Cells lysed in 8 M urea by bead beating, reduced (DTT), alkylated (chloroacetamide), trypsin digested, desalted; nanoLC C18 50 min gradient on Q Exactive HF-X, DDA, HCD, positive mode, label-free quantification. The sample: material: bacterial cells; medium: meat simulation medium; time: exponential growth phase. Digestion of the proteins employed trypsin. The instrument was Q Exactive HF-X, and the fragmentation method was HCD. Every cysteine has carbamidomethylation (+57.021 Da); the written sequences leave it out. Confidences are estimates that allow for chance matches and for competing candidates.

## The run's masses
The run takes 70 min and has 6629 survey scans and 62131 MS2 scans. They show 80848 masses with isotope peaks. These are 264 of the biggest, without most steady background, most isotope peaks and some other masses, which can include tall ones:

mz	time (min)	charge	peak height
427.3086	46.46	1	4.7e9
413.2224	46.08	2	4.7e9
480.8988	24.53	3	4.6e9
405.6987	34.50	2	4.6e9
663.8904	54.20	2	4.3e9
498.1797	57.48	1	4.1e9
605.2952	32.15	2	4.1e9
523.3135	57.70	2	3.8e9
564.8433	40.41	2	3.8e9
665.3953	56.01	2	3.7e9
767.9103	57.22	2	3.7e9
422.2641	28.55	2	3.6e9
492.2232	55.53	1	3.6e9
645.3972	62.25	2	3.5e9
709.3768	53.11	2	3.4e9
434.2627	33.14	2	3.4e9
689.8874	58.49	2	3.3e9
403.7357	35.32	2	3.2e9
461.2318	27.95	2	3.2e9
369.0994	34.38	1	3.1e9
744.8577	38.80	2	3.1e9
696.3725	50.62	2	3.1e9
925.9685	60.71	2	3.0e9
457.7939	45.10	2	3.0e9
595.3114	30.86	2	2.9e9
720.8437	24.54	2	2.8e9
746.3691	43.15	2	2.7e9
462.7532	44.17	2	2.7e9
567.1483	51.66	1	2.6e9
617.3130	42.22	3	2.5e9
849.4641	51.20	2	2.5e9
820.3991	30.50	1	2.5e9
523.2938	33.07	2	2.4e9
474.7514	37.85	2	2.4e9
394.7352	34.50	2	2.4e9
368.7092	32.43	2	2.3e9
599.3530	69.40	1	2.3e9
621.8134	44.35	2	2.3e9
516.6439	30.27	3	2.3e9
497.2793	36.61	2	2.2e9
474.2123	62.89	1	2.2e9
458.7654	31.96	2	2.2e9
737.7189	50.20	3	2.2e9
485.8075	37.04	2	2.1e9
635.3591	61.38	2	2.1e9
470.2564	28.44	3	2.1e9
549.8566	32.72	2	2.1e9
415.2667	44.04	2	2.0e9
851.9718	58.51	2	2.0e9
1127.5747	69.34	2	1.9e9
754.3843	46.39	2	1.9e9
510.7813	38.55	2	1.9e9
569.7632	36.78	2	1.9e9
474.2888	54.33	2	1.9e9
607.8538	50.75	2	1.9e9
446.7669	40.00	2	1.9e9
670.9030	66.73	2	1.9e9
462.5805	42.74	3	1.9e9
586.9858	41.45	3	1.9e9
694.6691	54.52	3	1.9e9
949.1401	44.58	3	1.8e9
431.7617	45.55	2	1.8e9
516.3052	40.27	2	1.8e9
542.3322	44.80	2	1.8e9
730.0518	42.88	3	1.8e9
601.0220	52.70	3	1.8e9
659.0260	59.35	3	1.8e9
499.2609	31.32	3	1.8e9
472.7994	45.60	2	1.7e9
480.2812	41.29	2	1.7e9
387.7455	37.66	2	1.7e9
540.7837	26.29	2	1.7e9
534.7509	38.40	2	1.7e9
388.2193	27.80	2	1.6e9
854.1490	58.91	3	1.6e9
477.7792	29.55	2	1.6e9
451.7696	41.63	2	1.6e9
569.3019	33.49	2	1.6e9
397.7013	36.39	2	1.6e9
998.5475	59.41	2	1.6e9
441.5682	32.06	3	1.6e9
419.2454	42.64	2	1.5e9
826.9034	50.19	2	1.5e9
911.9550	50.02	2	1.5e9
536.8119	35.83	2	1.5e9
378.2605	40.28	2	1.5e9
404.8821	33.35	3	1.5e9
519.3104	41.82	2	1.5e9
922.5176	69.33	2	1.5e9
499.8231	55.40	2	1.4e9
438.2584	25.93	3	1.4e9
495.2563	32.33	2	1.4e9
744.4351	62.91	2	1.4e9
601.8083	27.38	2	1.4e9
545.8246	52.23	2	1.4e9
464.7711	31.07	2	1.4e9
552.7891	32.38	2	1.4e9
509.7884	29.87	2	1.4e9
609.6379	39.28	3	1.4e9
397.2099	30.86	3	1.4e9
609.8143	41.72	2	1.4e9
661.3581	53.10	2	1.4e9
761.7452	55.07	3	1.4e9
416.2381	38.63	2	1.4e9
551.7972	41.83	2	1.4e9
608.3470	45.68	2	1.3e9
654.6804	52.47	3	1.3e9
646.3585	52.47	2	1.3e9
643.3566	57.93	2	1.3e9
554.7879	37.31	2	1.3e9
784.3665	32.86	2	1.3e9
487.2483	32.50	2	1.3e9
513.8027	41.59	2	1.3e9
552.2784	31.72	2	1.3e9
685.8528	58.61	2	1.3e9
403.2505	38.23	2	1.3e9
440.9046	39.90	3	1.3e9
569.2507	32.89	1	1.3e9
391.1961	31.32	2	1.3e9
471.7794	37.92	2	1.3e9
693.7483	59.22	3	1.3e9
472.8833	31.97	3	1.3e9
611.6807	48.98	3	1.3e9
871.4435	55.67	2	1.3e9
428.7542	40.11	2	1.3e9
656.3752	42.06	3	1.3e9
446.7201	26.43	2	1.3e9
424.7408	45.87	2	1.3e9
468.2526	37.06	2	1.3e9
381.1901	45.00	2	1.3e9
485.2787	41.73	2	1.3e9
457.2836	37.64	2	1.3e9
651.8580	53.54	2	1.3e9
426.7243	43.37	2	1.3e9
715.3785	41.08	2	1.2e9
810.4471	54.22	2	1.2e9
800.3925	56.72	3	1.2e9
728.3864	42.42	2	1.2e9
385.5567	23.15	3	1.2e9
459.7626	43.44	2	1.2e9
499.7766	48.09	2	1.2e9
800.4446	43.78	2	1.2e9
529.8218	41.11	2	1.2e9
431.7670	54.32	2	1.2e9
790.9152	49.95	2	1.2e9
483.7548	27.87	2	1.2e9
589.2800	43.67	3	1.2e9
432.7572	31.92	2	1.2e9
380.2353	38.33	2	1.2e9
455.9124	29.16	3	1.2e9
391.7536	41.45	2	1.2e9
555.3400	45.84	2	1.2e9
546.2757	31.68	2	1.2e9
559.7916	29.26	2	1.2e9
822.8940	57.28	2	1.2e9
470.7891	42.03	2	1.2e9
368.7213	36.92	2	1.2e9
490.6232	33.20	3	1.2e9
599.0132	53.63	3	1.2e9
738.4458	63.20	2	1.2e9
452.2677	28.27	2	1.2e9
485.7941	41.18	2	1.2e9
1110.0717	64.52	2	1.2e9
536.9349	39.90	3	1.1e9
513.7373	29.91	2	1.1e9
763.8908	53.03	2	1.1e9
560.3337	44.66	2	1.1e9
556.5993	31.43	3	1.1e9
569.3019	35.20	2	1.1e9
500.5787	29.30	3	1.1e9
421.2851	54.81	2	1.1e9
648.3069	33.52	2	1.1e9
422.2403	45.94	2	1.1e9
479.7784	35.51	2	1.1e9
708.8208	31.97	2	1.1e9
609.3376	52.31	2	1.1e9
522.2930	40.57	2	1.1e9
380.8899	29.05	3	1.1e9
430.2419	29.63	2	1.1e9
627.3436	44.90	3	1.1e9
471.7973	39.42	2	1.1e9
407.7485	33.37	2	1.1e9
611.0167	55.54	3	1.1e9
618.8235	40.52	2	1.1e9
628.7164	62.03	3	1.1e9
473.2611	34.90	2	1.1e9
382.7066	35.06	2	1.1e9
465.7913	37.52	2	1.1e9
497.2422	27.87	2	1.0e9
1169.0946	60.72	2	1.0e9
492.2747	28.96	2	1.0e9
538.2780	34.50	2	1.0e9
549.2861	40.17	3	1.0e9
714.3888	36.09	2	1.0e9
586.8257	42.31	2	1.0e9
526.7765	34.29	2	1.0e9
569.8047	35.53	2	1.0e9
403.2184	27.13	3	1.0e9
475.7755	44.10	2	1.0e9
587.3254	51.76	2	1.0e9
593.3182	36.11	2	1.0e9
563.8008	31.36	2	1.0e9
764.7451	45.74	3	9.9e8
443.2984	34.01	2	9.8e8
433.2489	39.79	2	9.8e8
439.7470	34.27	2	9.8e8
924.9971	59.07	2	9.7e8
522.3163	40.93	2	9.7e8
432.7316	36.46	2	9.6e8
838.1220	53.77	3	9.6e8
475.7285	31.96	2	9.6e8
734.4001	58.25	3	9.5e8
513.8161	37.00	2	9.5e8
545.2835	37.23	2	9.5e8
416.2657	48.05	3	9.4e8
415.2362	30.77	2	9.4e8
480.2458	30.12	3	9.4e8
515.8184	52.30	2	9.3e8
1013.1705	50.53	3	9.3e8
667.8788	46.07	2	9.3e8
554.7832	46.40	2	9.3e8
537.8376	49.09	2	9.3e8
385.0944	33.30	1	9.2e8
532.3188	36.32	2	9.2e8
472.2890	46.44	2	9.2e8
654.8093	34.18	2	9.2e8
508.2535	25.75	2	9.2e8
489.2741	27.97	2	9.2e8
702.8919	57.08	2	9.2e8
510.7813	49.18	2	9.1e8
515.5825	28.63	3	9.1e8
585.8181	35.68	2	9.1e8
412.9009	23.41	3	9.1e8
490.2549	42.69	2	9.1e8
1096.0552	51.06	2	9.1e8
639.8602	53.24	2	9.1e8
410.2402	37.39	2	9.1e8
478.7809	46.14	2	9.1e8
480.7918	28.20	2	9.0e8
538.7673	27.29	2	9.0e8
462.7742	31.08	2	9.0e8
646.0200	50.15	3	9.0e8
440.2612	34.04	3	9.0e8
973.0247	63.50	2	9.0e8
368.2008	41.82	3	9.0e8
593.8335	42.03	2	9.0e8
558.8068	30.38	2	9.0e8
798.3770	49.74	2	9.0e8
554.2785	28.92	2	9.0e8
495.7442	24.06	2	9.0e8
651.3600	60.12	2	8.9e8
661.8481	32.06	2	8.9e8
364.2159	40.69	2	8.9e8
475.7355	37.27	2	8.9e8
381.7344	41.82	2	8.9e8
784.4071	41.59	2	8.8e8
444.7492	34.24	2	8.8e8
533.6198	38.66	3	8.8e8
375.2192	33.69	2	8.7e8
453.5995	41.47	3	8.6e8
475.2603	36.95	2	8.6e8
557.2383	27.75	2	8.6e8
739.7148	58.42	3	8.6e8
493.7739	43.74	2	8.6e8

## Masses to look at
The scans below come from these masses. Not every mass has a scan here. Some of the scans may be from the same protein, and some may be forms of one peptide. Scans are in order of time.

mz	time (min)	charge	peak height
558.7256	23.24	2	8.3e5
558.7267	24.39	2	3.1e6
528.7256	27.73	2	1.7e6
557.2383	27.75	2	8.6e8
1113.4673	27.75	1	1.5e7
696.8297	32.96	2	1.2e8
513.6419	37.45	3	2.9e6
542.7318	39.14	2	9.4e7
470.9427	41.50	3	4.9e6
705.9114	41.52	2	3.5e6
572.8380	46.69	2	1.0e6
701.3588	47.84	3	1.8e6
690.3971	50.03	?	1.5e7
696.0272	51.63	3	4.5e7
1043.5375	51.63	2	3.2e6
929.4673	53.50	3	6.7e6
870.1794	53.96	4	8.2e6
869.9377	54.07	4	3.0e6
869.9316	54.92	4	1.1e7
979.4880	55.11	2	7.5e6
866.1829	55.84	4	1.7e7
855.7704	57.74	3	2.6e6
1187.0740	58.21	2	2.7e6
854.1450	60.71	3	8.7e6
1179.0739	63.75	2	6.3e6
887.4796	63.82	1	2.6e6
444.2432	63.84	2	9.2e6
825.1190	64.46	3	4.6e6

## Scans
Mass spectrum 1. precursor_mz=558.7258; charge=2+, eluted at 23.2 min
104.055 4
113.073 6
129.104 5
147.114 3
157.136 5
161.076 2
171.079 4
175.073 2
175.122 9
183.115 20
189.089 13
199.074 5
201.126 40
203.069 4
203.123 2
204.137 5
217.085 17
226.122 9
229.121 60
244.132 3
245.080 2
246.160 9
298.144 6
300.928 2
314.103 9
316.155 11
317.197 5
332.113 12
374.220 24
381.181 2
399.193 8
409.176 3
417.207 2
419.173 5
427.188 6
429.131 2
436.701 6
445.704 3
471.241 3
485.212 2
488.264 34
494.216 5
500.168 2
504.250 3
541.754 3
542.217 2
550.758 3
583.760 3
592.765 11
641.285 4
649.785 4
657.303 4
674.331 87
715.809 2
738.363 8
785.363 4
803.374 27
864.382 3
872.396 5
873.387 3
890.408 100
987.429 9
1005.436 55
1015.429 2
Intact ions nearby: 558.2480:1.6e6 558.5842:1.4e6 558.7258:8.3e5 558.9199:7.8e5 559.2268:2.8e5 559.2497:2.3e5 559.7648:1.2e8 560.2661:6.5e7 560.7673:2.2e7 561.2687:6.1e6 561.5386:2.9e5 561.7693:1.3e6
Peak identities:
147.114 y1+ +K
129.104 y1-H2O+
161.076 a2+
104.055 immonium M
Best hit: GMGNM[+15.9949]QGM[+15.9949]MK
Confidence in the match: very weak
Also possible: GMGNM[+15.9949]QGMM[+15.9949]K - very weak; GMGNMQGM[+15.9949]M[+15.9949]K - very weak
From: Nucleoid-associated protein RAK27_12075 (RAK27_12075, A0AAW9K6Q2), if the peptide is right

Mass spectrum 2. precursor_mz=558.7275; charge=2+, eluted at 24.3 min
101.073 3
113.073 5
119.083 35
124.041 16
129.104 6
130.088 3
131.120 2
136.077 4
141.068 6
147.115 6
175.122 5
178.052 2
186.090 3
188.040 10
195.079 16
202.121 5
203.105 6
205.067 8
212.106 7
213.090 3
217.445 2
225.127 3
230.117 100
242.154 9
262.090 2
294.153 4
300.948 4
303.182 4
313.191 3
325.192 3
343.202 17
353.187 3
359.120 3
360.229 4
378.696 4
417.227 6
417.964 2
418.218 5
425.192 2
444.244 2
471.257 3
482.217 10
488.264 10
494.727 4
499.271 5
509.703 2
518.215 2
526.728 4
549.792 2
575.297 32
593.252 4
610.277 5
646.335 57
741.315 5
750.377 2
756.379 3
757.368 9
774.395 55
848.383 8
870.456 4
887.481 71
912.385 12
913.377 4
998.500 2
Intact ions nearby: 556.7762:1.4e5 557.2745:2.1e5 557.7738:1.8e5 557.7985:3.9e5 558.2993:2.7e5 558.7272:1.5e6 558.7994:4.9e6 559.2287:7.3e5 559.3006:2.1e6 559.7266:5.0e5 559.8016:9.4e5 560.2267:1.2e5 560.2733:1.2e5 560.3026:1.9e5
Peak identities:
147.115 y1+ +K
294.153 y2+ +M[+15.9949]
425.192 y3+ +M
482.217 y4+ +G
610.277 y5+ +Q
741.315 y6+ +M
912.385 y8+ +GN
205.067 b2+ +GM[+15.9949]
262.090 b3+ +G
129.104 y1-H2O+
130.088 y1-NH3+
418.218 y4-CH4SO+
593.252 y5-NH3+
848.383 y8-CH4SO+
141.068 b2-CH4SO+
526.728 precursor-CH4SO++
101.073 immonium Q
Best hit: GM[+15.9949]GNMQGMM[+15.9949]K
Confidence in the match: strong
Also possible: GM[+15.9949]GNMQGM[+15.9949]MK - very weak
From: Nucleoid-associated protein RAK27_12075 (RAK27_12075, A0AAW9K6Q2)

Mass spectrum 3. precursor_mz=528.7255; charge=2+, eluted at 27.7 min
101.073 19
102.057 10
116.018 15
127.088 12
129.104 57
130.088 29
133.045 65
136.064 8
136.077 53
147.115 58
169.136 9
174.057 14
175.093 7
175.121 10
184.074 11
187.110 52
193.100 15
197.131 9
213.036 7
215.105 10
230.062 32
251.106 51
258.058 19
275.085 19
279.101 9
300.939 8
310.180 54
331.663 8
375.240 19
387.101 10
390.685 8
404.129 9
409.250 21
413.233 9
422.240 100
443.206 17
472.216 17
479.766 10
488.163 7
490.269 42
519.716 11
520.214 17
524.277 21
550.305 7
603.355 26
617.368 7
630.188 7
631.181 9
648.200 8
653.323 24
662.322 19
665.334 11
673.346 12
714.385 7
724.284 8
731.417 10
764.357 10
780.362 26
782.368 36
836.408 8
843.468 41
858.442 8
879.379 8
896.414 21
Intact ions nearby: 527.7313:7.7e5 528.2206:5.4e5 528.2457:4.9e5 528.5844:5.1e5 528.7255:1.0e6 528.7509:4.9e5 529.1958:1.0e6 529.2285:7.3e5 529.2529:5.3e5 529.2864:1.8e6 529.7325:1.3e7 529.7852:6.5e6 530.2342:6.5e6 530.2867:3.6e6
Peak identities:
147.115 y1+ +K
310.180 y2+ +Y
409.250 y3+ +V
524.277 y4+ +D
653.323 y5+ +E
782.368 y6+ +E
896.414 y7+ +N
275.085 b2+ +CN
404.129 b3+ +E
648.200 b5+ +ED
129.104 y1-H2O+
130.088 y1-NH3+
764.357 y6-H2O+
879.379 y7-NH3+
258.058 b2-NH3+
387.101 b3-NH3+
630.188 b5-H2O+
631.181 b5-NH3+
133.045 a1+
519.716 precursor-H2O++
520.214 precursor-NH3++
102.057 immonium E
136.077 immonium Y
Best hit: CNEEDVYK
Confidence in the match: very strong
Also possible: none in contention
From: Phosphate acetyltransferase (pta, A0AAW9JQK3)

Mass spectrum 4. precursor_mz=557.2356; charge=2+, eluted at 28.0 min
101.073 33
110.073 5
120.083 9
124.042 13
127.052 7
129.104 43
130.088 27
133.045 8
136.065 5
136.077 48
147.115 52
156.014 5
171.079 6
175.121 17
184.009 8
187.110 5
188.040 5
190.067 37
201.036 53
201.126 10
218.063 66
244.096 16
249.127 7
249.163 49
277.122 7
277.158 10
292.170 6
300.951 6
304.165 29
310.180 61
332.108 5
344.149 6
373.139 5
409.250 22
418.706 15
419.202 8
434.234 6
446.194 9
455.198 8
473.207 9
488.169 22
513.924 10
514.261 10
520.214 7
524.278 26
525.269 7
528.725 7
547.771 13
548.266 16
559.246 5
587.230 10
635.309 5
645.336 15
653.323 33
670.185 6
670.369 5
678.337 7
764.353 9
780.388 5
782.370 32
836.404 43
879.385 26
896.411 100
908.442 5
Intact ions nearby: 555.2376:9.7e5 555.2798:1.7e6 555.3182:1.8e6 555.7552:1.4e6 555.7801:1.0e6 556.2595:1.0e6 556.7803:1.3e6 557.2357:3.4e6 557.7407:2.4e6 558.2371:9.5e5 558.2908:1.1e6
Relative to scan 3, the neutral mass is about 57.02 Da heavier. Recurring here: scan 3's y1+, y2+, y3+, y4+, y5+, y6+ and y7+. Shifted by that mass: that scan's b2+ to 332.108 (b3+ here).
Peak identities:
147.115 y1+ +K
310.180 y2+ +Y
409.250 y3+ +V
524.278 y4+ +D
653.323 y5+ +E
782.370 y6+ +E
896.411 y7+ +N
528.725 y8++ +C
218.063 b2+ +GC
332.108 b3+ +N
129.104 y1-H2O+
130.088 y1-NH3+
292.170 y2-H2O+
635.309 y5-H2O+
764.353 y6-H2O+
879.385 y7-NH3+
520.214 y8-NH3++
190.067 a2+
244.096 internal NE
344.149 internal EDV
373.139 internal NEE
488.169 internal NEED
133.045 immonium C(cam)
136.077 immonium Y
Best hit: GCNEEDVYK
Confidence in the match: very strong
Also possible: none in contention
From: Phosphate acetyltransferase (pta, A0AAW9JQK3)

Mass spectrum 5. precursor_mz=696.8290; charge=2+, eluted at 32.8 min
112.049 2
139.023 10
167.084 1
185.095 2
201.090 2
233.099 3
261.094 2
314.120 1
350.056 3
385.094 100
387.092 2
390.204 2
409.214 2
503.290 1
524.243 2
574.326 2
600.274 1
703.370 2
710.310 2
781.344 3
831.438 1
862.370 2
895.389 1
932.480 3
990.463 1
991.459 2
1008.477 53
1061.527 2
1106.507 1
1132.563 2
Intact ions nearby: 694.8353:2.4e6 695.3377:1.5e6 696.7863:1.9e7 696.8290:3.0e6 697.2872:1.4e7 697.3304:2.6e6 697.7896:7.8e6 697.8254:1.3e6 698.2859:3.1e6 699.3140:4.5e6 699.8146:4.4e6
Peak identities:
390.204 y3+ +NEK
503.290 y4+ +L
574.326 y5+ +A
703.370 y6+ +E
831.438 y7+ +Q
932.480 y8+ +T
1061.527 y9+ +E
1132.563 y10+ +A
261.094 b2+ +EM
314.120 b3-H2O+
233.099 a2+
Best hit: EMAETQEALNEK
Confidence in the match: strong
Also possible: none in contention
From: Nucleoid-associated protein RAK27_12075 (RAK27_12075, A0AAW9K6Q2)

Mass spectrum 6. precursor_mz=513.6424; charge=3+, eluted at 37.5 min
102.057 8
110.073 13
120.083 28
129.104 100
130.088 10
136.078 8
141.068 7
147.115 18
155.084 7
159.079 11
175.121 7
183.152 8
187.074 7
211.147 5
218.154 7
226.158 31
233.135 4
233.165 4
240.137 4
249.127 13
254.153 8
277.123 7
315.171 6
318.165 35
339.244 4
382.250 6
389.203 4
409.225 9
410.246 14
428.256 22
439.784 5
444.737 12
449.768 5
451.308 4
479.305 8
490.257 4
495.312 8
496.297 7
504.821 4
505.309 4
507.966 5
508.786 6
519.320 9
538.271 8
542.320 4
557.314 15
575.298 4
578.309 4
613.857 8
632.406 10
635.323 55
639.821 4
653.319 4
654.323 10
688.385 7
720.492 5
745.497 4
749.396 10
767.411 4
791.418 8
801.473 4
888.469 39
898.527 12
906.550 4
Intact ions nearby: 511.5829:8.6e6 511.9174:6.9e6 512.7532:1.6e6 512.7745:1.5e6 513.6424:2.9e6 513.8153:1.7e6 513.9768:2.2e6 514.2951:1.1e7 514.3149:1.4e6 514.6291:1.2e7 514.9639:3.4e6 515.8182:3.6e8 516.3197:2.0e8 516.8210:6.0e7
Peak identities:
147.115 y1+ +K
218.154 y2+ +A
519.320 y5+ +TSI
632.406 y6+ +I
745.497 y7+ +L
542.320 y10++ +HNS
129.104 y1-H2O+
130.088 y1-NH3+
211.147 b2-NH3+
389.203 b7-NH3++
507.966 precursor-NH3+++
102.057 immonium E
110.073 immonium H
Best hit: KVVEHNSLITSIAK
Confidence in the match: strong
Also possible: none in contention
From: Replication protein RepB (BN424_pb0002, A0A1Z5AXF0)
Probable co-eluting peptide: KPIIAGNWK/2 at m/z 513.82, with b2+ 226.158, b3+ 339.244, y5+ 575.298, y6+ 688.385, y7+ 801.473, y8+ 898.527

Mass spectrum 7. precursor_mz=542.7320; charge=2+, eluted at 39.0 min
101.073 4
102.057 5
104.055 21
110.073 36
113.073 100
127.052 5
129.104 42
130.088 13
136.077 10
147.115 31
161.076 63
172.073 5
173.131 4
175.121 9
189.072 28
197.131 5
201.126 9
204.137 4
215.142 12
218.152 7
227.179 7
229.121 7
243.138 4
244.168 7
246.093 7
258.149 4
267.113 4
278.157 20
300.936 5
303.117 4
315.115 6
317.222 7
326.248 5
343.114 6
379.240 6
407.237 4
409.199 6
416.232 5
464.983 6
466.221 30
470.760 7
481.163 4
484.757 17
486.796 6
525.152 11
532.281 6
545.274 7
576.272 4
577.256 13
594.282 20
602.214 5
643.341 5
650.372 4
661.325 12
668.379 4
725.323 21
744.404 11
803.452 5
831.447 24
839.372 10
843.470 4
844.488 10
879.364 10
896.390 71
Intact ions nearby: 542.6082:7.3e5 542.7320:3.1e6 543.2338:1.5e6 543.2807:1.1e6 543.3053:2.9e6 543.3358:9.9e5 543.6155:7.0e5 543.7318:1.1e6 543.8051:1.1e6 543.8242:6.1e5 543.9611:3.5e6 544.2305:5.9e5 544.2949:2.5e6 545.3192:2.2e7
Peak identities:
147.115 y1+ +K
278.157 y2+ +M
409.199 y3+ +M
466.221 y4+ +G
594.282 y5+ +Q
725.323 y6+ +M
839.372 y7+ +N
896.390 y8+ +G
189.072 b2+ +GM
246.093 b3+ +G
129.104 y1-H2O+
130.088 y1-NH3+
577.256 y5-NH3+
879.364 y8-NH3+
343.114 b4-NH3+
602.214 b6-NH3+
161.076 a2+
172.073 internal GN
303.117 internal MGN
101.073 immonium Q
104.055 immonium M
Best hit: GMGNMQGMMK
Confidence in the match: very strong
Also possible: none in contention
From: Nucleoid-associated protein RAK27_12075 (RAK27_12075, A0AAW9K6Q2)

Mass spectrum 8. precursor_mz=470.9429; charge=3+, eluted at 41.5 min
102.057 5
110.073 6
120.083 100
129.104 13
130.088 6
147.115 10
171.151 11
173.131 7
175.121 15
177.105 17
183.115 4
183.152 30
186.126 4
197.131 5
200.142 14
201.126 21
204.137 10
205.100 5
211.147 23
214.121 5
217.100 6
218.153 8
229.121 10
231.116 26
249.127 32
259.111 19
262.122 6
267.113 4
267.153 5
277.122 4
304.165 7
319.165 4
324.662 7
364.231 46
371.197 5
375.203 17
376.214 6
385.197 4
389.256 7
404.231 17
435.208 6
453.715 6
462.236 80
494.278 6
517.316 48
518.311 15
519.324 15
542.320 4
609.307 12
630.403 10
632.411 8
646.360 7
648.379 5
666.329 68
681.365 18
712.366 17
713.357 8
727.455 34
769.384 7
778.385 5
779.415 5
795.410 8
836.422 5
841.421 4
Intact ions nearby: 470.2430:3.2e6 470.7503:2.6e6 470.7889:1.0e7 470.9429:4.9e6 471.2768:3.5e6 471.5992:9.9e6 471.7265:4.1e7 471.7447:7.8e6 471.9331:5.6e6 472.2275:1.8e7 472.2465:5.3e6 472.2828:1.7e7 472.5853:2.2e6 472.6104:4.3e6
Relative to scan 6, this peptide measures about 128.10 Da lighter. The peaks in common include scan 6's y1+, y2+, y5+, y6+ and y10++.
Peak identities:
147.115 y1+ +K
218.153 y2+ +A
519.324 y5+ +TSI
632.411 y6+ +I
542.320 y10++
666.329 b6+
779.415 b7+ +L
129.104 y1-H2O+
130.088 y1-NH3+
200.142 y2-H2O+
201.126 y2-NH3+
324.662 b6-H2O++
171.151 a2+
102.057 immonium E
110.073 immonium H
Best hit: VVEHNSLITSIAK
Confidence in the match: very strong
Also possible: none in contention
From: Replication protein RepB (BN424_pb0002, A0A1Z5AXF0)

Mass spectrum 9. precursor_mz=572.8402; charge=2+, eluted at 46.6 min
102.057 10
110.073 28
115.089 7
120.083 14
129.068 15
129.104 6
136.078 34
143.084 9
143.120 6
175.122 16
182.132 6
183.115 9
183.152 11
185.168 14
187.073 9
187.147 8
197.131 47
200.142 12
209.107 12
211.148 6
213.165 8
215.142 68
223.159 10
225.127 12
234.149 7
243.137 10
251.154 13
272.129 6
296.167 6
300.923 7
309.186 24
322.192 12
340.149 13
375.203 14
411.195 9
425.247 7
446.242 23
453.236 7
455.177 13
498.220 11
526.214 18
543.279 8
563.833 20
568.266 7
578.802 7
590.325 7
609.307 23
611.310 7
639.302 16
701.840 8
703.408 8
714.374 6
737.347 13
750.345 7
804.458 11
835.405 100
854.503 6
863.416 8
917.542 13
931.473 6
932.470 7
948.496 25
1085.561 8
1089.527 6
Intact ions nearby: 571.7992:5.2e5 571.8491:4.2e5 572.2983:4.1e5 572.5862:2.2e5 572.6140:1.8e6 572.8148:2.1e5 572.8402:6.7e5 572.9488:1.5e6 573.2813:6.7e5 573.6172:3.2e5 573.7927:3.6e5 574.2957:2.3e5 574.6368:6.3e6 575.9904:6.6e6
Peak identities:
234.149 y2+ +SK
590.325 y5+ +NEL
703.408 y6+ +L
804.458 y7+ +T
917.542 y8+ +L
129.104 y1-H2O+
425.247 b4-NH3+
200.142 a2+
563.833 precursor-H2O++
102.057 immonium E
Best hit: QVLTLNELSK
Confidence in the match: strong
Also possible: none in contention
From: Replication protein RepB (BN424_pb0002, A0A1Z5AXF0)
Probable co-eluting peptide: EIADMAHLPEYAAER/3 at m/z 572.61, with y1+ 175.122, b2+ 243.137, y3+ 375.203, y4+ 446.242, y5+ 609.307, y7+ 835.405, y8+ 948.496

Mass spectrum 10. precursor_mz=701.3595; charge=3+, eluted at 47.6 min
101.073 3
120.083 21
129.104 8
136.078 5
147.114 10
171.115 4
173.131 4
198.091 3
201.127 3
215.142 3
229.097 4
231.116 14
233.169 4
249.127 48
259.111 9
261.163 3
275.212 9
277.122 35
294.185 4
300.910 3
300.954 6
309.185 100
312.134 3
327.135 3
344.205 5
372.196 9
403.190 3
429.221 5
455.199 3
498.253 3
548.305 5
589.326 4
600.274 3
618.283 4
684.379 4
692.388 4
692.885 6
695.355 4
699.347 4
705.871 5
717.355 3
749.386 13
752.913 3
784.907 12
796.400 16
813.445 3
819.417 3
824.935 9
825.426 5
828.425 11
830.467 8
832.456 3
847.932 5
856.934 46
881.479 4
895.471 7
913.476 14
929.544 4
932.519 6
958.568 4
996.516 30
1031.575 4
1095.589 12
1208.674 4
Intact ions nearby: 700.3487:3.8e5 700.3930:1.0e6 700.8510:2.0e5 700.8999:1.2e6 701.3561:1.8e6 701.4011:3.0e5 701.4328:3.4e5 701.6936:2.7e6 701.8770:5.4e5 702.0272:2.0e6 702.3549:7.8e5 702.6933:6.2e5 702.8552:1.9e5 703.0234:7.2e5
Peak identities:
147.114 y1+ +K
275.212 y2+ +K
796.400 y7+
895.471 y8+ +V
996.516 y9+ +T
1095.589 y10+ +V
1208.674 y11+ +L
705.871 y13++ +SD
749.386 y14++ +S
784.907 y15++ +A
828.425 y16++ +S
856.934 y17++ +G
913.476 y18++ +I
277.122 b2+ +EF
129.104 y1-H2O+
932.519 y9-CH4SO+
819.417 y16-H2O++
824.935 y17-CH4SO++
847.932 y17-H2O++
881.479 y18-CH4SO++
259.111 b2-H2O+
372.196 b3-H2O+
429.221 b4-H2O+
249.127 a2+
695.355 precursor-H2O+++
171.115 internal IG
173.131 internal VT-CO
201.127 internal VT
233.169 internal FI-CO
261.163 internal FI
403.190 internal SSDL
120.083 immonium F
Best hit: EFIGSASSDLVTVTM[+15.9949]TGDKK
Confidence in the match: very strong
Also possible: none in contention
From: Nucleoid-associated protein RAK27_12075 (RAK27_12075, A0AAW9K6Q2)

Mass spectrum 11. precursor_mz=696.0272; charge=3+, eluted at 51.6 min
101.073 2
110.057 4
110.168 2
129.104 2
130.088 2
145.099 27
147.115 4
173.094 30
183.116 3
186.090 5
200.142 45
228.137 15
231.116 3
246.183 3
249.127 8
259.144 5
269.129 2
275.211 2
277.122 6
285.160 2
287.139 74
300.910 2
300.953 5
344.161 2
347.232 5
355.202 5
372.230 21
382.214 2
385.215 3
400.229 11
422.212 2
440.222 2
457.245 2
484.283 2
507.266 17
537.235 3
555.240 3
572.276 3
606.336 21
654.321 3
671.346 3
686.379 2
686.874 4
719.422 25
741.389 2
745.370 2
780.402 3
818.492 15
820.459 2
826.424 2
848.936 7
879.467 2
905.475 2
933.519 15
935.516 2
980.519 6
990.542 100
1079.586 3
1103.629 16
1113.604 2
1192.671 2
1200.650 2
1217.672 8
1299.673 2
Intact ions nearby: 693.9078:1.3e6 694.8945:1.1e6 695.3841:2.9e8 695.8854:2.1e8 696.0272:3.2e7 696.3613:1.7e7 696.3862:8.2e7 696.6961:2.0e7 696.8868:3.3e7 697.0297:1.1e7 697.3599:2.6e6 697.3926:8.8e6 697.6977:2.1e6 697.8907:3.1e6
Against scan 10, this peptide measures about 16.00 Da lighter. Recurring here: scan 10's b2+, y1+ and y2+. Shifted by that mass: that scan's y7+ to 780.402, y8+ to 879.467, y9+ to 980.519, y10+ to 1079.586, y11+ to 1192.671.
Peak identities:
147.115 y1+ +K
275.211 y2+ +K
780.402 y7+
879.467 y8+ +V
980.519 y9+ +T
1079.586 y10+ +V
1192.671 y11+ +L
741.389 y14++ +SSD
848.936 y17++ +GSA
905.475 y18++ +I
277.122 b2+ +EF
129.104 y1-H2O+
130.088 y1-NH3+
372.230 y3-H2O+
249.127 a2+
Best hit: EFIGSASSDLVTVTMTGDKK
Confidence in the match: strong
Also possible: none in contention
From: Nucleoid-associated protein RAK27_12075 (RAK27_12075, A0AAW9K6Q2)
Probable co-eluting peptide: TANIGDVIVCTVK/2 at m/z 695.38, with b2+ 173.094, y2+ 246.183, b3+ 287.139, y3+ 347.232, b5+ 457.245, y4+ 507.266, b6+ 572.276, y5+ 606.336, b7+ 671.346, y6+ 719.422, y7+ 818.492, y8+ 933.519, y9+ 990.542, y10+ 1103.629, y11+ 1217.672

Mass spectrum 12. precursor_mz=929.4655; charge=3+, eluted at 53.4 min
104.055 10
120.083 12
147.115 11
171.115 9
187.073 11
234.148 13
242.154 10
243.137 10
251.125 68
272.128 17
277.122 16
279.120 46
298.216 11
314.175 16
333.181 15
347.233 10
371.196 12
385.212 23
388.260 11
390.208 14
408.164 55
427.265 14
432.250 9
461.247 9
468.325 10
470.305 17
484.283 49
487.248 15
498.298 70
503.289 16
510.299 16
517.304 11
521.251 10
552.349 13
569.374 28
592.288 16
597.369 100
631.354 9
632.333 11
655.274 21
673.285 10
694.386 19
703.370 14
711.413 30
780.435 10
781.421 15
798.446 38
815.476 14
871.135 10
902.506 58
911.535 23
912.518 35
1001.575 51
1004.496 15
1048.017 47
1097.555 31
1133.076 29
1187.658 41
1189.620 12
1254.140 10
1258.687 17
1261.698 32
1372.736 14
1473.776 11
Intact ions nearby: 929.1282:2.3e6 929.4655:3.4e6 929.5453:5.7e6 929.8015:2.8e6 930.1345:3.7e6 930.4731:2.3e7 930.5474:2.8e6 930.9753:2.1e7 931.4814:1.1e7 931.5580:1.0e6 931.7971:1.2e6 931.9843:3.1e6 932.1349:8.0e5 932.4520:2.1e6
Peak identities:
147.115 y1+ +K
234.148 y2+ +S
347.233 y3+ +L
510.299 y4+ +Y
1261.698 y11+
631.354 y11++
1004.496 y17++
1048.017 y18++ +S
1097.555 y19++ +V
1133.076 y20++ +A
1189.620 y21++ +L
1254.140 y22++ +E
279.120 b2+ +MF
408.164 b3+ +E
521.251 b4+ +L
592.288 b5+ +A
461.247 y8-H2O++
1372.736 y12-H2O+
251.125 a2+
314.175 internal ELA
390.208 internal FEL
104.055 immonium M
120.083 immonium F
Best hit: MFELAVSCINTEEPPKDNTVYLSK with an M+1 precursor
Confidence in the match: strong
Also possible: none in contention
From: Replication protein RepB (BN424_pb0002, A0A1Z5AXF0)

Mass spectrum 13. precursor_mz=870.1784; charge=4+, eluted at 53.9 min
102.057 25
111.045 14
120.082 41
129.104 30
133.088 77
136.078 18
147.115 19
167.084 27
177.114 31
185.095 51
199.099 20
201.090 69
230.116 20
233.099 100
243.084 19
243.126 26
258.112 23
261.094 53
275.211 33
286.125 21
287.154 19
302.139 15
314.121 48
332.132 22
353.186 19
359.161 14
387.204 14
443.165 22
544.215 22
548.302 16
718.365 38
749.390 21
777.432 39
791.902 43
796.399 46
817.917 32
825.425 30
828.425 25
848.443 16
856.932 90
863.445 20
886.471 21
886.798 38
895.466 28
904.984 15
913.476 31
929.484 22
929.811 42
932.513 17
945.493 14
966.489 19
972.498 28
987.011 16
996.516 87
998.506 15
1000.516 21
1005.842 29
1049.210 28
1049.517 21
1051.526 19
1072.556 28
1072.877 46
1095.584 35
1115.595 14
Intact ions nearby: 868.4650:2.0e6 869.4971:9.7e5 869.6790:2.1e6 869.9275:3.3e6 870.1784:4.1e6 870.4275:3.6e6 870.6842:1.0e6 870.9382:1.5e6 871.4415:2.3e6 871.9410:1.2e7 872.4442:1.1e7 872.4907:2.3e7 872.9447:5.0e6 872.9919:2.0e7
Peak identities:
147.115 y1+ +K
275.211 y2+ +K
796.399 y7+
895.466 y8+ +V
996.516 y9+ +T
1095.584 y10+ +V
749.390 y14++
828.425 y16++ +SA
856.932 y17++ +G
913.476 y18++ +I
987.011 y19++ +F
1051.526 y20++ +E
929.484 y26+++
1005.842 y28+++ +TQ
261.094 b2+ +EM
332.132 b3+ +A
129.104 y1-H2O+
932.513 y9-CH4SO+
243.084 b2-H2O+
314.121 b3-H2O+
443.165 b4-H2O+
544.215 b5-H2O+
102.057 a1+
233.099 a2+
201.090 internal AE
230.116 internal TQ
258.112 internal QE
302.139 internal AET
359.161 internal ETQ
120.082 immonium F
929.811 y26+++ isotope
Best hit: EMAETQEALNEKEFIGSASSDLVTVTM[+15.9949]TGDKK with an M+2 precursor
Confidence in the match: moderate
Also possible: EMAETQEALN[+0.9840]EKEFIGSASSDLVTVTM[+15.9949]TGDKK with an M+1 precursor - very weak; EMAETQ[+0.9840]EALNEKEFIGSASSDLVTVTM[+15.9949]TGDKK with an M+1 precursor - very weak
From: Nucleoid-associated protein RAK27_12075 (RAK27_12075, A0AAW9K6Q2)

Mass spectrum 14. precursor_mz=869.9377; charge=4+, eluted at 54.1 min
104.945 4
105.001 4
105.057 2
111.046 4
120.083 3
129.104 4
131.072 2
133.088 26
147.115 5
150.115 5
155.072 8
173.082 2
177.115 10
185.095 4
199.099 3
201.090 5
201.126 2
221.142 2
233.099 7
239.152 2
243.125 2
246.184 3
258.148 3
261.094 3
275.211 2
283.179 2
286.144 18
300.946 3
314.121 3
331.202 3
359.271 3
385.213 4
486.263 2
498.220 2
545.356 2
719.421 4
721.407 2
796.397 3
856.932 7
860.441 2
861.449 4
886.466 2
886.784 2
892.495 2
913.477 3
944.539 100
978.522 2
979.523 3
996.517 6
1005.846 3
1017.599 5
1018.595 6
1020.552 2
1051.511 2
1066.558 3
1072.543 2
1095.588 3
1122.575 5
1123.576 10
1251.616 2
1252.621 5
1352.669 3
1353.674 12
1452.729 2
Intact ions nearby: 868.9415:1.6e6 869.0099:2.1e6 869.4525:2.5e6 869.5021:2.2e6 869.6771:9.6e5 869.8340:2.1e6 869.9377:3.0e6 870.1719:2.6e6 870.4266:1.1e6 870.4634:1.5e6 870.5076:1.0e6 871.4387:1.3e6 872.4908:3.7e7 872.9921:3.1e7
Peak identities:
147.115 y1+ +K
275.211 y2+ +K
796.397 y7+
996.517 y9+ +TV
1095.588 y10+ +V
856.932 y17++
913.477 y18++ +I
886.466 y25+++
1005.846 y28+++ +TQE
1072.543 y30+++ +AE
261.094 b2+ +EM
129.104 y1-H2O+
314.121 b3-H2O+
233.099 a2+
120.083 immonium F
Best hit: EMAETQEALNEKEFIGSASSDLVTVTM[+15.9949]TGDKK with an M+1 precursor
Confidence in the match: moderate
Also possible: EMAETQEALN[+0.9840]EKEFIGSASSDLVTVTM[+15.9949]TGDKK - very weak
From: Nucleoid-associated protein RAK27_12075 (RAK27_12075, A0AAW9K6Q2)

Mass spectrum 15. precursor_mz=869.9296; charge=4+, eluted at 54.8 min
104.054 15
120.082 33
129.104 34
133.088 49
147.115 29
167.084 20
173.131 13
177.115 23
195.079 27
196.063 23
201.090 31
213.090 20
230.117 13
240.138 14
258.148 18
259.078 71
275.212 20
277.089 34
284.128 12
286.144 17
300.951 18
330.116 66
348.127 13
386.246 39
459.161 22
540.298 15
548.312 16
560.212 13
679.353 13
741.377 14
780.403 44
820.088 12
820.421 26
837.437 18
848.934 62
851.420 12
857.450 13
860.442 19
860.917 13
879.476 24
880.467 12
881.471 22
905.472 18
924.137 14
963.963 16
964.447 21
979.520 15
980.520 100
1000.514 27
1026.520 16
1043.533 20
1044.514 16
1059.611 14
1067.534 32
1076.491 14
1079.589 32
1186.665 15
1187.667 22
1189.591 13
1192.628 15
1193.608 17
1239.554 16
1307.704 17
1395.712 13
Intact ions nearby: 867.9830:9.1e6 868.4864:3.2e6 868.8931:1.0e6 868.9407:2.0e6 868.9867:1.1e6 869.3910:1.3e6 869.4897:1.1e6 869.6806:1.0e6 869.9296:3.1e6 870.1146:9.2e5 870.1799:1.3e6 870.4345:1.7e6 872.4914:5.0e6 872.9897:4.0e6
Peak identities:
147.115 y1+ +K
275.212 y2+ +K
548.312 y5+ +TGD
679.353 y6+ +M
780.403 y7+ +T
879.476 y8+ +V
980.520 y9+ +T
1079.589 y10+ +V
540.298 y10++
1307.704 y12+ +DL
820.421 y16++
848.934 y17++ +G
905.472 y18++ +I
1043.533 y20++ +EF
857.450 y24+++
924.137 y26+++ +EA
1000.514 y28+++ +TQ
277.089 b2+ +EM[+15.9949]
348.127 b3+ +A
129.104 y1-H2O+
213.090 b2-CH4SO+
259.078 b2-H2O+
284.128 b3-CH4SO+
330.116 b3-H2O+
459.161 b4-H2O+
560.212 b5-H2O+
1076.491 b20-NH3++
201.090 internal AE
230.117 internal TQ
240.138 internal EK-H2O
258.148 internal EK
104.054 immonium M
120.082 immonium F
Best hit: EM[+15.9949]AETQEALNEKEFIGSASSDLVTVTMTGDKK with an M+1 precursor
Confidence in the match: strong
Also possible: EM[+15.9949]AETQEALN[+0.9840]EKEFIGSASSDLVTVTMTGDKK - very weak
From: Nucleoid-associated protein RAK27_12075 (RAK27_12075, A0AAW9K6Q2)

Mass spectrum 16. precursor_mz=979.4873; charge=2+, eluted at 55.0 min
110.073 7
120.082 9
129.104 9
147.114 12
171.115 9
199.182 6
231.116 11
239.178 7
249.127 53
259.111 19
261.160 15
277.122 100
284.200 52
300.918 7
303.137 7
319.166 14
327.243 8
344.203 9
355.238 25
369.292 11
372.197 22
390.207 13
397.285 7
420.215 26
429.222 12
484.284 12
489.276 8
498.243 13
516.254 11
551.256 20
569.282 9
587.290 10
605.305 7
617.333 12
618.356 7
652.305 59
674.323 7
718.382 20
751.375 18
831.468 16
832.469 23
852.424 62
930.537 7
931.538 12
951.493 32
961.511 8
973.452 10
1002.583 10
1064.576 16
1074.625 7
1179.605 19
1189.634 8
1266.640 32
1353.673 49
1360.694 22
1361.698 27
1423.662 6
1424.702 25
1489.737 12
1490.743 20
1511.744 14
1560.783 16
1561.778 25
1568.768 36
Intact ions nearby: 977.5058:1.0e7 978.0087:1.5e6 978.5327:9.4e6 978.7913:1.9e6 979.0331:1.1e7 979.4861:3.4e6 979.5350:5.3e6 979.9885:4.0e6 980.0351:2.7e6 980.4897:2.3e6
Relative to scan 11, this peptide measures about 128.10 Da lighter. Recurring here: scan 11's b2+ and y1+. Moved by the same mass: scan 11's y7+ to 652.305 (y6+ here), y8+ to 751.375 (y7+ here), y9+ to 852.424 (y8+ here), y10+ to 951.493 (y9+ here), y11+ to 1064.576 (y10+ here).
Peak identities:
147.114 y1+ +K
319.166 y3+ +GD
420.215 y4+ +T
551.256 y5+ +M
652.305 y6+ +T
751.375 y7+ +V
852.424 y8+ +T
951.493 y9+ +V
1064.576 y10+ +L
1179.605 y11+ +D
1266.640 y12+ +S
1353.673 y13+ +S
1424.702 y14+ +A
1511.744 y15+ +S
1568.768 y16+ +G
277.122 b2+ +EF
390.207 b3+ +I
605.305 b6+ +GSA
129.104 y1-H2O+
259.111 b2-H2O+
372.197 b3-H2O+
429.222 b4-H2O+
516.254 b5-H2O+
587.290 b6-H2O+
674.323 b7-H2O+
249.127 a2+
120.082 immonium F
Best hit: EFIGSASSDLVTVTMTGDK
Confidence in the match: very strong
Also possible: none in contention
From: Nucleoid-associated protein RAK27_12075 (RAK27_12075, A0AAW9K6Q2)
Probable co-eluting peptide: LGIIAEGDDAAVITGADLNK/2 at m/z 978.54, with b2+ 171.115, y2+ 261.160, b3+ 284.200, b4+ 397.285, y4+ 489.276, y6+ 617.333, y7+ 718.382, y8+ 831.468, y9+ 930.537

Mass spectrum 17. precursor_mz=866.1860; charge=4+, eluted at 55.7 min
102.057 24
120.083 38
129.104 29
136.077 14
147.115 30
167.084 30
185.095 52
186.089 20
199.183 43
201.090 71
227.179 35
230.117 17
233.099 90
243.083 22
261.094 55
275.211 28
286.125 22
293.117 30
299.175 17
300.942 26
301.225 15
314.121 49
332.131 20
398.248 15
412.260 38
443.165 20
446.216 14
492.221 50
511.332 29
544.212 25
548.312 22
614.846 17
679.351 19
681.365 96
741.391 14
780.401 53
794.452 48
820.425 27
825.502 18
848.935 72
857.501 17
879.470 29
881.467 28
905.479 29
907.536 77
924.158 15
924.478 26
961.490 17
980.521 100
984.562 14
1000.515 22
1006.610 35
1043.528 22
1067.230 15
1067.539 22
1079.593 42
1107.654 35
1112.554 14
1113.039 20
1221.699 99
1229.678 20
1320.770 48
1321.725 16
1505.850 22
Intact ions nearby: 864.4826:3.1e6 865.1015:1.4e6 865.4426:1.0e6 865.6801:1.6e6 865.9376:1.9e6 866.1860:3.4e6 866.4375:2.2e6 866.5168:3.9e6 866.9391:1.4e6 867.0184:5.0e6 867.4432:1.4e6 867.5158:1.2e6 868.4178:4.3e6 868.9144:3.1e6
Peak identities:
147.115 y1+ +K
275.211 y2+ +K
548.312 y5+ +TGD
679.351 y6+ +M
780.401 y7+ +T
879.470 y8+ +V
980.521 y9+ +T
1079.593 y10+ +V
741.391 y14++
820.425 y16++ +SA
848.935 y17++ +G
905.479 y18++ +I
1043.528 y20++ +EF
1000.515 y28+++
261.094 b2+ +EM
332.131 b3+ +A
129.104 y1-H2O+
243.083 b2-H2O+
314.121 b3-H2O+
443.165 b4-H2O+
544.212 b5-H2O+
102.057 a1+
233.099 a2+
299.175 internal ALN
120.083 immonium F
Best hit: EMAETQEALNEKEFIGSASSDLVTVTMTGDKK with an M+2 precursor
Confidence in the match: strong
Also possible: none in contention
From: Nucleoid-associated protein RAK27_12075 (RAK27_12075, A0AAW9K6Q2)

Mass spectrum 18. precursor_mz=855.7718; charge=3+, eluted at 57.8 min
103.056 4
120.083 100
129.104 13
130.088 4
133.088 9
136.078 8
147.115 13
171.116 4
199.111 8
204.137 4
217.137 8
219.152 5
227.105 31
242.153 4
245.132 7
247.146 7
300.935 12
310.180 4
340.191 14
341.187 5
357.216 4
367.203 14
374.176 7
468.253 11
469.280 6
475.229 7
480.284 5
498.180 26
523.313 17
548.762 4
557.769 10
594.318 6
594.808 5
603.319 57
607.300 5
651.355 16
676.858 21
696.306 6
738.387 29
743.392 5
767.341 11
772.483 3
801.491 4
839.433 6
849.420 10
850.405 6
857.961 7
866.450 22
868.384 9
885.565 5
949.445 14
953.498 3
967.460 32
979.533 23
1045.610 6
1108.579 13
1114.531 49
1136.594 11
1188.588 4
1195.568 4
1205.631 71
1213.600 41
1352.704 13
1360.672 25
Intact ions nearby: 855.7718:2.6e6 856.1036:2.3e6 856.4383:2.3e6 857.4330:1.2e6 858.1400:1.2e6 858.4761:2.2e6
Peak identities:
147.115 y1+ +K
310.180 y2+ +Y
367.203 y3+ +G
480.284 y4+ +I
651.355 y6+ +GN
738.387 y7+ +S
866.450 y8+ +Q
979.533 y9+ +L
1108.579 y10+ +E
1205.631 y11+ +P
603.319 y11++
1352.704 y12+ +F
676.858 y12++
696.306 b7+
767.341 b8+ +A
868.384 b9+ +T
967.460 b10+ +V
1114.531 b11+ +F
557.769 b11++
1213.600 b12+ +V
607.300 b12++
1360.672 b13+ +F
129.104 y1-H2O+
130.088 y1-NH3+
849.420 y8-NH3+
594.318 y11-H2O++
594.808 y11-NH3++
949.445 b10-H2O+
475.229 b10-H2O++
548.762 b11-H2O++
171.116 internal VA
199.111 internal PE-CO
217.137 internal FP-CO
219.152 internal VF-CO
227.105 internal PE
242.153 internal LQ
245.132 internal FP
247.146 internal VF
340.191 internal PEL
374.176 internal FPE
468.253 internal PELQ
120.083 immonium F
136.078 immonium Y
Best hit: DSEVAGHATVFVFPELQSGNIGYK
Confidence in the match: very strong
Also possible: none in contention
From: Phosphate acetyltransferase (pta, A0AAW9JQK3)

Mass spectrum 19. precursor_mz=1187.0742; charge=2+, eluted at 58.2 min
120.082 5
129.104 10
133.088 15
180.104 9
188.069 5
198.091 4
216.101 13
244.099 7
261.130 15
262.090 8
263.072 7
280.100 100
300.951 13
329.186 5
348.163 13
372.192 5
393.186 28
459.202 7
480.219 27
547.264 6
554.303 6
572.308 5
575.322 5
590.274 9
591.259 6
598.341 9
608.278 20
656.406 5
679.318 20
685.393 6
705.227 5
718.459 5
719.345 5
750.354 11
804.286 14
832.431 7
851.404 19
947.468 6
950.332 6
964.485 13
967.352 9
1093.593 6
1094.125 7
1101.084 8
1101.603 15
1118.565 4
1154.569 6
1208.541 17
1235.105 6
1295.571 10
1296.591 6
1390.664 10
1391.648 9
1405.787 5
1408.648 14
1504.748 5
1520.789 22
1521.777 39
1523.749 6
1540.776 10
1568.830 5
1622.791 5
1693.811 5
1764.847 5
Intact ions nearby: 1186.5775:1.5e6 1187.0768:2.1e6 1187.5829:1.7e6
Peak identities:
280.100 y2+ +M[+15.9949]N
393.186 y3+ +L
480.219 y4+ +S
608.278 y5+ +Q
679.318 y6+ +A
750.354 y7+ +A
851.404 y8+ +T
964.485 y9+ +I
1405.787 y13+
1568.830 y14+ +Y
705.227 b6+
804.286 b7+ +V
967.352 b8+ +Y
1208.541 b10+ +KL
1295.571 b11+ +S
1408.648 b12+ +I
1622.791 b14+ +IT
1693.811 b15+ +A
1764.847 b16+ +A
216.101 y2-CH4SO+
262.090 y2-H2O+
263.072 y2-NH3+
329.186 y3-CH4SO+
590.274 y5-H2O+
591.259 y5-NH3+
947.468 y9-NH3+
950.332 b8-NH3+
1390.664 b12-H2O+
1391.648 b12-NH3+
1154.569 precursor-CH4SO++
261.130 internal LM[+15.9949]
348.163 internal SLM[+15.9949]
372.192 internal TAAQ
Best hit: GCNEEDVYKLSIITAAQSLM[+15.9949]N with an M+1 precursor
Confidence in the match: very strong
Also possible: none in contention
From: Phosphate acetyltransferase (pta, A0AAW9JQK3)

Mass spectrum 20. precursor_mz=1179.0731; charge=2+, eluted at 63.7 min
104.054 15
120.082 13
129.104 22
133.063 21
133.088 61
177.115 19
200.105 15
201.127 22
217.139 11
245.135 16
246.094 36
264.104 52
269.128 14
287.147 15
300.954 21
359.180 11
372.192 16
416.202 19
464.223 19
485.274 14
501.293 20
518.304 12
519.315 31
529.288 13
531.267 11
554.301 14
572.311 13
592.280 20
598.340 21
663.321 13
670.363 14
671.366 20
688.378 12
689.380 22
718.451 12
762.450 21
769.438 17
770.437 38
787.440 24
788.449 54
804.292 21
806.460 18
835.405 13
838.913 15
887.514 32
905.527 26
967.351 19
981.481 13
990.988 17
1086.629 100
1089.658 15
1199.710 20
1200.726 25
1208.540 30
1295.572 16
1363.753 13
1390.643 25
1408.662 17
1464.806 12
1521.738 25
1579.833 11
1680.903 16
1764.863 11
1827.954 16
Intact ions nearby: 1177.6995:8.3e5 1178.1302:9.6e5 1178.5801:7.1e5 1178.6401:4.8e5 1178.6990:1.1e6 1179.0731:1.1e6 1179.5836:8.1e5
Peak identities:
133.063 y1+ +N
264.104 y2+ +M
464.223 y4+ +SL
592.280 y5+ +Q
663.321 y6+ +A
835.405 y8+ +TA
804.292 b7+
967.351 b8+ +Y
1208.540 b10+ +KL
1295.572 b11+ +S
1408.662 b12+ +I
1521.738 b13+ +I
1764.863 b16+ +TAA
246.094 y2-H2O+
359.180 y3-H2O+
1390.643 b12-H2O+
838.913 b15-NH3++
981.481 b18-H2O++
372.192 internal TAAQ
104.054 immonium M
Best hit: GCNEEDVYKLSIITAAQSLMN with an M+1 precursor
Confidence in the match: very strong
Also possible: none in contention
From: Phosphate acetyltransferase (pta, A0AAW9JQK3)

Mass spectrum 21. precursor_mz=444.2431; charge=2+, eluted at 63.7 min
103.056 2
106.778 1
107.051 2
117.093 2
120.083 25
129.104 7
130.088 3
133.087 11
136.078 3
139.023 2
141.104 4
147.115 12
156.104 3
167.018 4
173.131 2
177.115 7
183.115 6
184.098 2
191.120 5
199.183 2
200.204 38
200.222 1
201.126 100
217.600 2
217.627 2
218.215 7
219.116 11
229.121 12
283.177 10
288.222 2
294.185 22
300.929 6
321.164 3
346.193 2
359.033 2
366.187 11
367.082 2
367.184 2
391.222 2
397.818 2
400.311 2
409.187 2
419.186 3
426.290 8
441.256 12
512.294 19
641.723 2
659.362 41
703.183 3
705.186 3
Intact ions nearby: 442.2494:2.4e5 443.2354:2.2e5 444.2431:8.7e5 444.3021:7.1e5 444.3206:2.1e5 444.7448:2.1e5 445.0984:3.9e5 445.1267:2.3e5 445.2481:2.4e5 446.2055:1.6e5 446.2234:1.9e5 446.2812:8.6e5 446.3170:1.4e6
Peak identities:
147.115 y1+ +K
294.185 y2+ +F
441.256 y3+ +F
512.294 y4+ +A
659.362 y5+ +F
229.121 b2+ +DL
129.104 y1-H2O+
130.088 y1-NH3+
201.126 a2+
191.120 internal FA-CO
219.116 internal FA
366.187 internal FAF
120.083 immonium F
Best hit: DLFAFFK
Confidence in the match: very strong
Also possible: none in contention
From: Replication protein RepB (BN424_pb0002, A0A1Z5AXF0)

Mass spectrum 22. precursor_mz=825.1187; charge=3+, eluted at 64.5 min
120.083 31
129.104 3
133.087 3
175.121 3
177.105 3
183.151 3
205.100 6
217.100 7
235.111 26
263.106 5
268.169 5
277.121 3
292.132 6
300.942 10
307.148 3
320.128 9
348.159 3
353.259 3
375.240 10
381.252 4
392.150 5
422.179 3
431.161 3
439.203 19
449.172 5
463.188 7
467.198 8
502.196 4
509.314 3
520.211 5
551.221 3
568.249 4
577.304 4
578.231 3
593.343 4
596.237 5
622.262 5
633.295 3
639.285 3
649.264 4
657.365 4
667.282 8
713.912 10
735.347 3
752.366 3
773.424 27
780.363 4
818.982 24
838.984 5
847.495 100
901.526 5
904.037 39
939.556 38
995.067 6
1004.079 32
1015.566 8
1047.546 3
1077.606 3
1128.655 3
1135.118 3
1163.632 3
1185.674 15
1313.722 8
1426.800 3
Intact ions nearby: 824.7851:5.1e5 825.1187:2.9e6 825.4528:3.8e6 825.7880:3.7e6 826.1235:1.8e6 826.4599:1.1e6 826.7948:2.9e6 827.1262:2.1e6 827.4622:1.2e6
Peak identities:
175.121 y1+ +R
375.240 y3+ +LS
577.304 y5+ +SD
773.424 y7+ +PV
901.526 y8+ +K
1015.566 y9+ +N
1128.655 y10+ +L
1185.674 y11+ +G
593.343 y11++
1313.722 y12+ +Q
657.365 y12++
713.912 y13++ +L
818.982 y15++ +PI
847.495 y16++ +G
904.037 y17++ +I
939.556 y18++ +A
1004.079 y19++ +E
1077.606 y20++ +F
1135.118 y21++ +N[+0.9840]
1163.632 y22++ +G
205.100 b2+ +FG
320.128 b3+ +N[+0.9840]
467.198 b4+ +F
596.237 b5+ +E
667.282 b6+ +A
780.363 b7+ +I
838.984 y16-NH3++
995.067 y19-H2O++
578.231 b5-H2O+
649.264 b6-H2O+
177.105 a2+
292.132 a3+
439.203 a4+
568.249 a5+
639.285 a6+
752.366 a7+
235.111 internal N[+0.9840]F-CO
263.106 internal N[+0.9840]F
268.169 internal IGP
277.121 internal FE
348.159 internal FEA
381.252 internal IGPI
392.150 internal N[+0.9840]FE
449.172 internal GN[+0.9840]FE
463.188 internal N[+0.9840]FEA
509.314 internal PILQG
120.083 immonium F
Best hit: FGN[+0.9840]FEAIGPILQGLNKPVSDLSR
Confidence in the match: very strong
Also possible: none in contention
From: Phosphate acetyltransferase (pta, A0AAW9JQK3)

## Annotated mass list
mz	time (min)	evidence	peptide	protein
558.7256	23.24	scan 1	GMGNM[+15.9949]QGM[+15.9949]MK (only a guess)	Nucleoid-associated protein RAK27_12075 (A0AAW9K6Q2), if the peptide is right
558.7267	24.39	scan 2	GM[+15.9949]GNMQGMM[+15.9949]K (site uncertain)	Nucleoid-associated protein RAK27_12075 (A0AAW9K6Q2)
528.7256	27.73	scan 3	CNEEDVYK	pta
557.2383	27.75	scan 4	GCNEEDVYK	pta
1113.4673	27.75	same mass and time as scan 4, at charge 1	GCNEEDVYK	pta
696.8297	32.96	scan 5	EMAETQEALNEK	Nucleoid-associated protein RAK27_12075 (A0AAW9K6Q2)
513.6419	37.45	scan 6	KVVEHNSLITSIAK	Replication protein RepB (A0A1Z5AXF0)
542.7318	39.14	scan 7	GMGNMQGMMK	Nucleoid-associated protein RAK27_12075 (A0AAW9K6Q2)
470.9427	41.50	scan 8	VVEHNSLITSIAK	Replication protein RepB (A0A1Z5AXF0)
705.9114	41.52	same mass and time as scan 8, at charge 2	VVEHNSLITSIAK	Replication protein RepB (A0A1Z5AXF0)
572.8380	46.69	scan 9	QVLTLNELSK	Replication protein RepB (A0A1Z5AXF0)
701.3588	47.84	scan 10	EFIGSASSDLVTVTM[+15.9949]TGDKK	Nucleoid-associated protein RAK27_12075 (A0AAW9K6Q2)
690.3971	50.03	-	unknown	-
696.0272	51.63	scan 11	EFIGSASSDLVTVTMTGDKK	Nucleoid-associated protein RAK27_12075 (A0AAW9K6Q2)
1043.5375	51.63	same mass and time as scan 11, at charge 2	EFIGSASSDLVTVTMTGDKK	Nucleoid-associated protein RAK27_12075 (A0AAW9K6Q2)
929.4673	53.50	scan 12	MFELAVSCINTEEPPKDNTVYLSK with an M+1 precursor	Replication protein RepB (A0A1Z5AXF0)
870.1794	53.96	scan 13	EMAETQEALNEKEFIGSASSDLVTVTM[+15.9949]TGDKK with an M+2 precursor (uncertain)	Nucleoid-associated protein RAK27_12075 (A0AAW9K6Q2)
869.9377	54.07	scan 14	EMAETQEALNEKEFIGSASSDLVTVTM[+15.9949]TGDKK with an M+1 precursor (uncertain)	Nucleoid-associated protein RAK27_12075 (A0AAW9K6Q2)
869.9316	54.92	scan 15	EM[+15.9949]AETQEALNEKEFIGSASSDLVTVTMTGDKK with an M+1 precursor	Nucleoid-associated protein RAK27_12075 (A0AAW9K6Q2)
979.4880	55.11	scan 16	EFIGSASSDLVTVTMTGDK	Nucleoid-associated protein RAK27_12075 (A0AAW9K6Q2)
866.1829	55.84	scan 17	EMAETQEALNEKEFIGSASSDLVTVTMTGDKK with an M+2 precursor	Nucleoid-associated protein RAK27_12075 (A0AAW9K6Q2)
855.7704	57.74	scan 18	DSEVAGHATVFVFPELQSGNIGYK	pta
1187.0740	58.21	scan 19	GCNEEDVYKLSIITAAQSLM[+15.9949]N with an M+1 precursor	pta
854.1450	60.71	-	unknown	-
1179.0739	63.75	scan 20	GCNEEDVYKLSIITAAQSLMN with an M+1 precursor	pta
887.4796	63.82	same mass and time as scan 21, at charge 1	DLFAFFK	Replication protein RepB (A0A1Z5AXF0)
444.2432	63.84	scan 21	DLFAFFK	Replication protein RepB (A0A1Z5AXF0)
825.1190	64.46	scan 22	FGN[+0.9840]FEAIGPILQGLNKPVSDLSR	pta

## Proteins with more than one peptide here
- Scans 2, 5, 7, 10, 11, 13, 14, 15, 16 and 17: 5 peptides of Nucleoid-associated protein RAK27_12075 (RAK27_12075, A0AAW9K6Q2). These scans cover residues 3-12 and 20-51 of its 103 residues. Scan 1 may belong here too.
- Scans 3, 4, 18, 19, 20 and 22: 5 peptides of Phosphate acetyltransferase (pta, A0AAW9JQK3). These scans cover residues 255-278 and 283-326 of its 326 residues.
- Scans 6, 8, 9, 12 and 21: 5 peptides of Replication protein RepB (BN424_pb0002, A0A1Z5AXF0). These scans cover residues 13-22, 24-37, 45-68 and 70-76 of its 133 residues.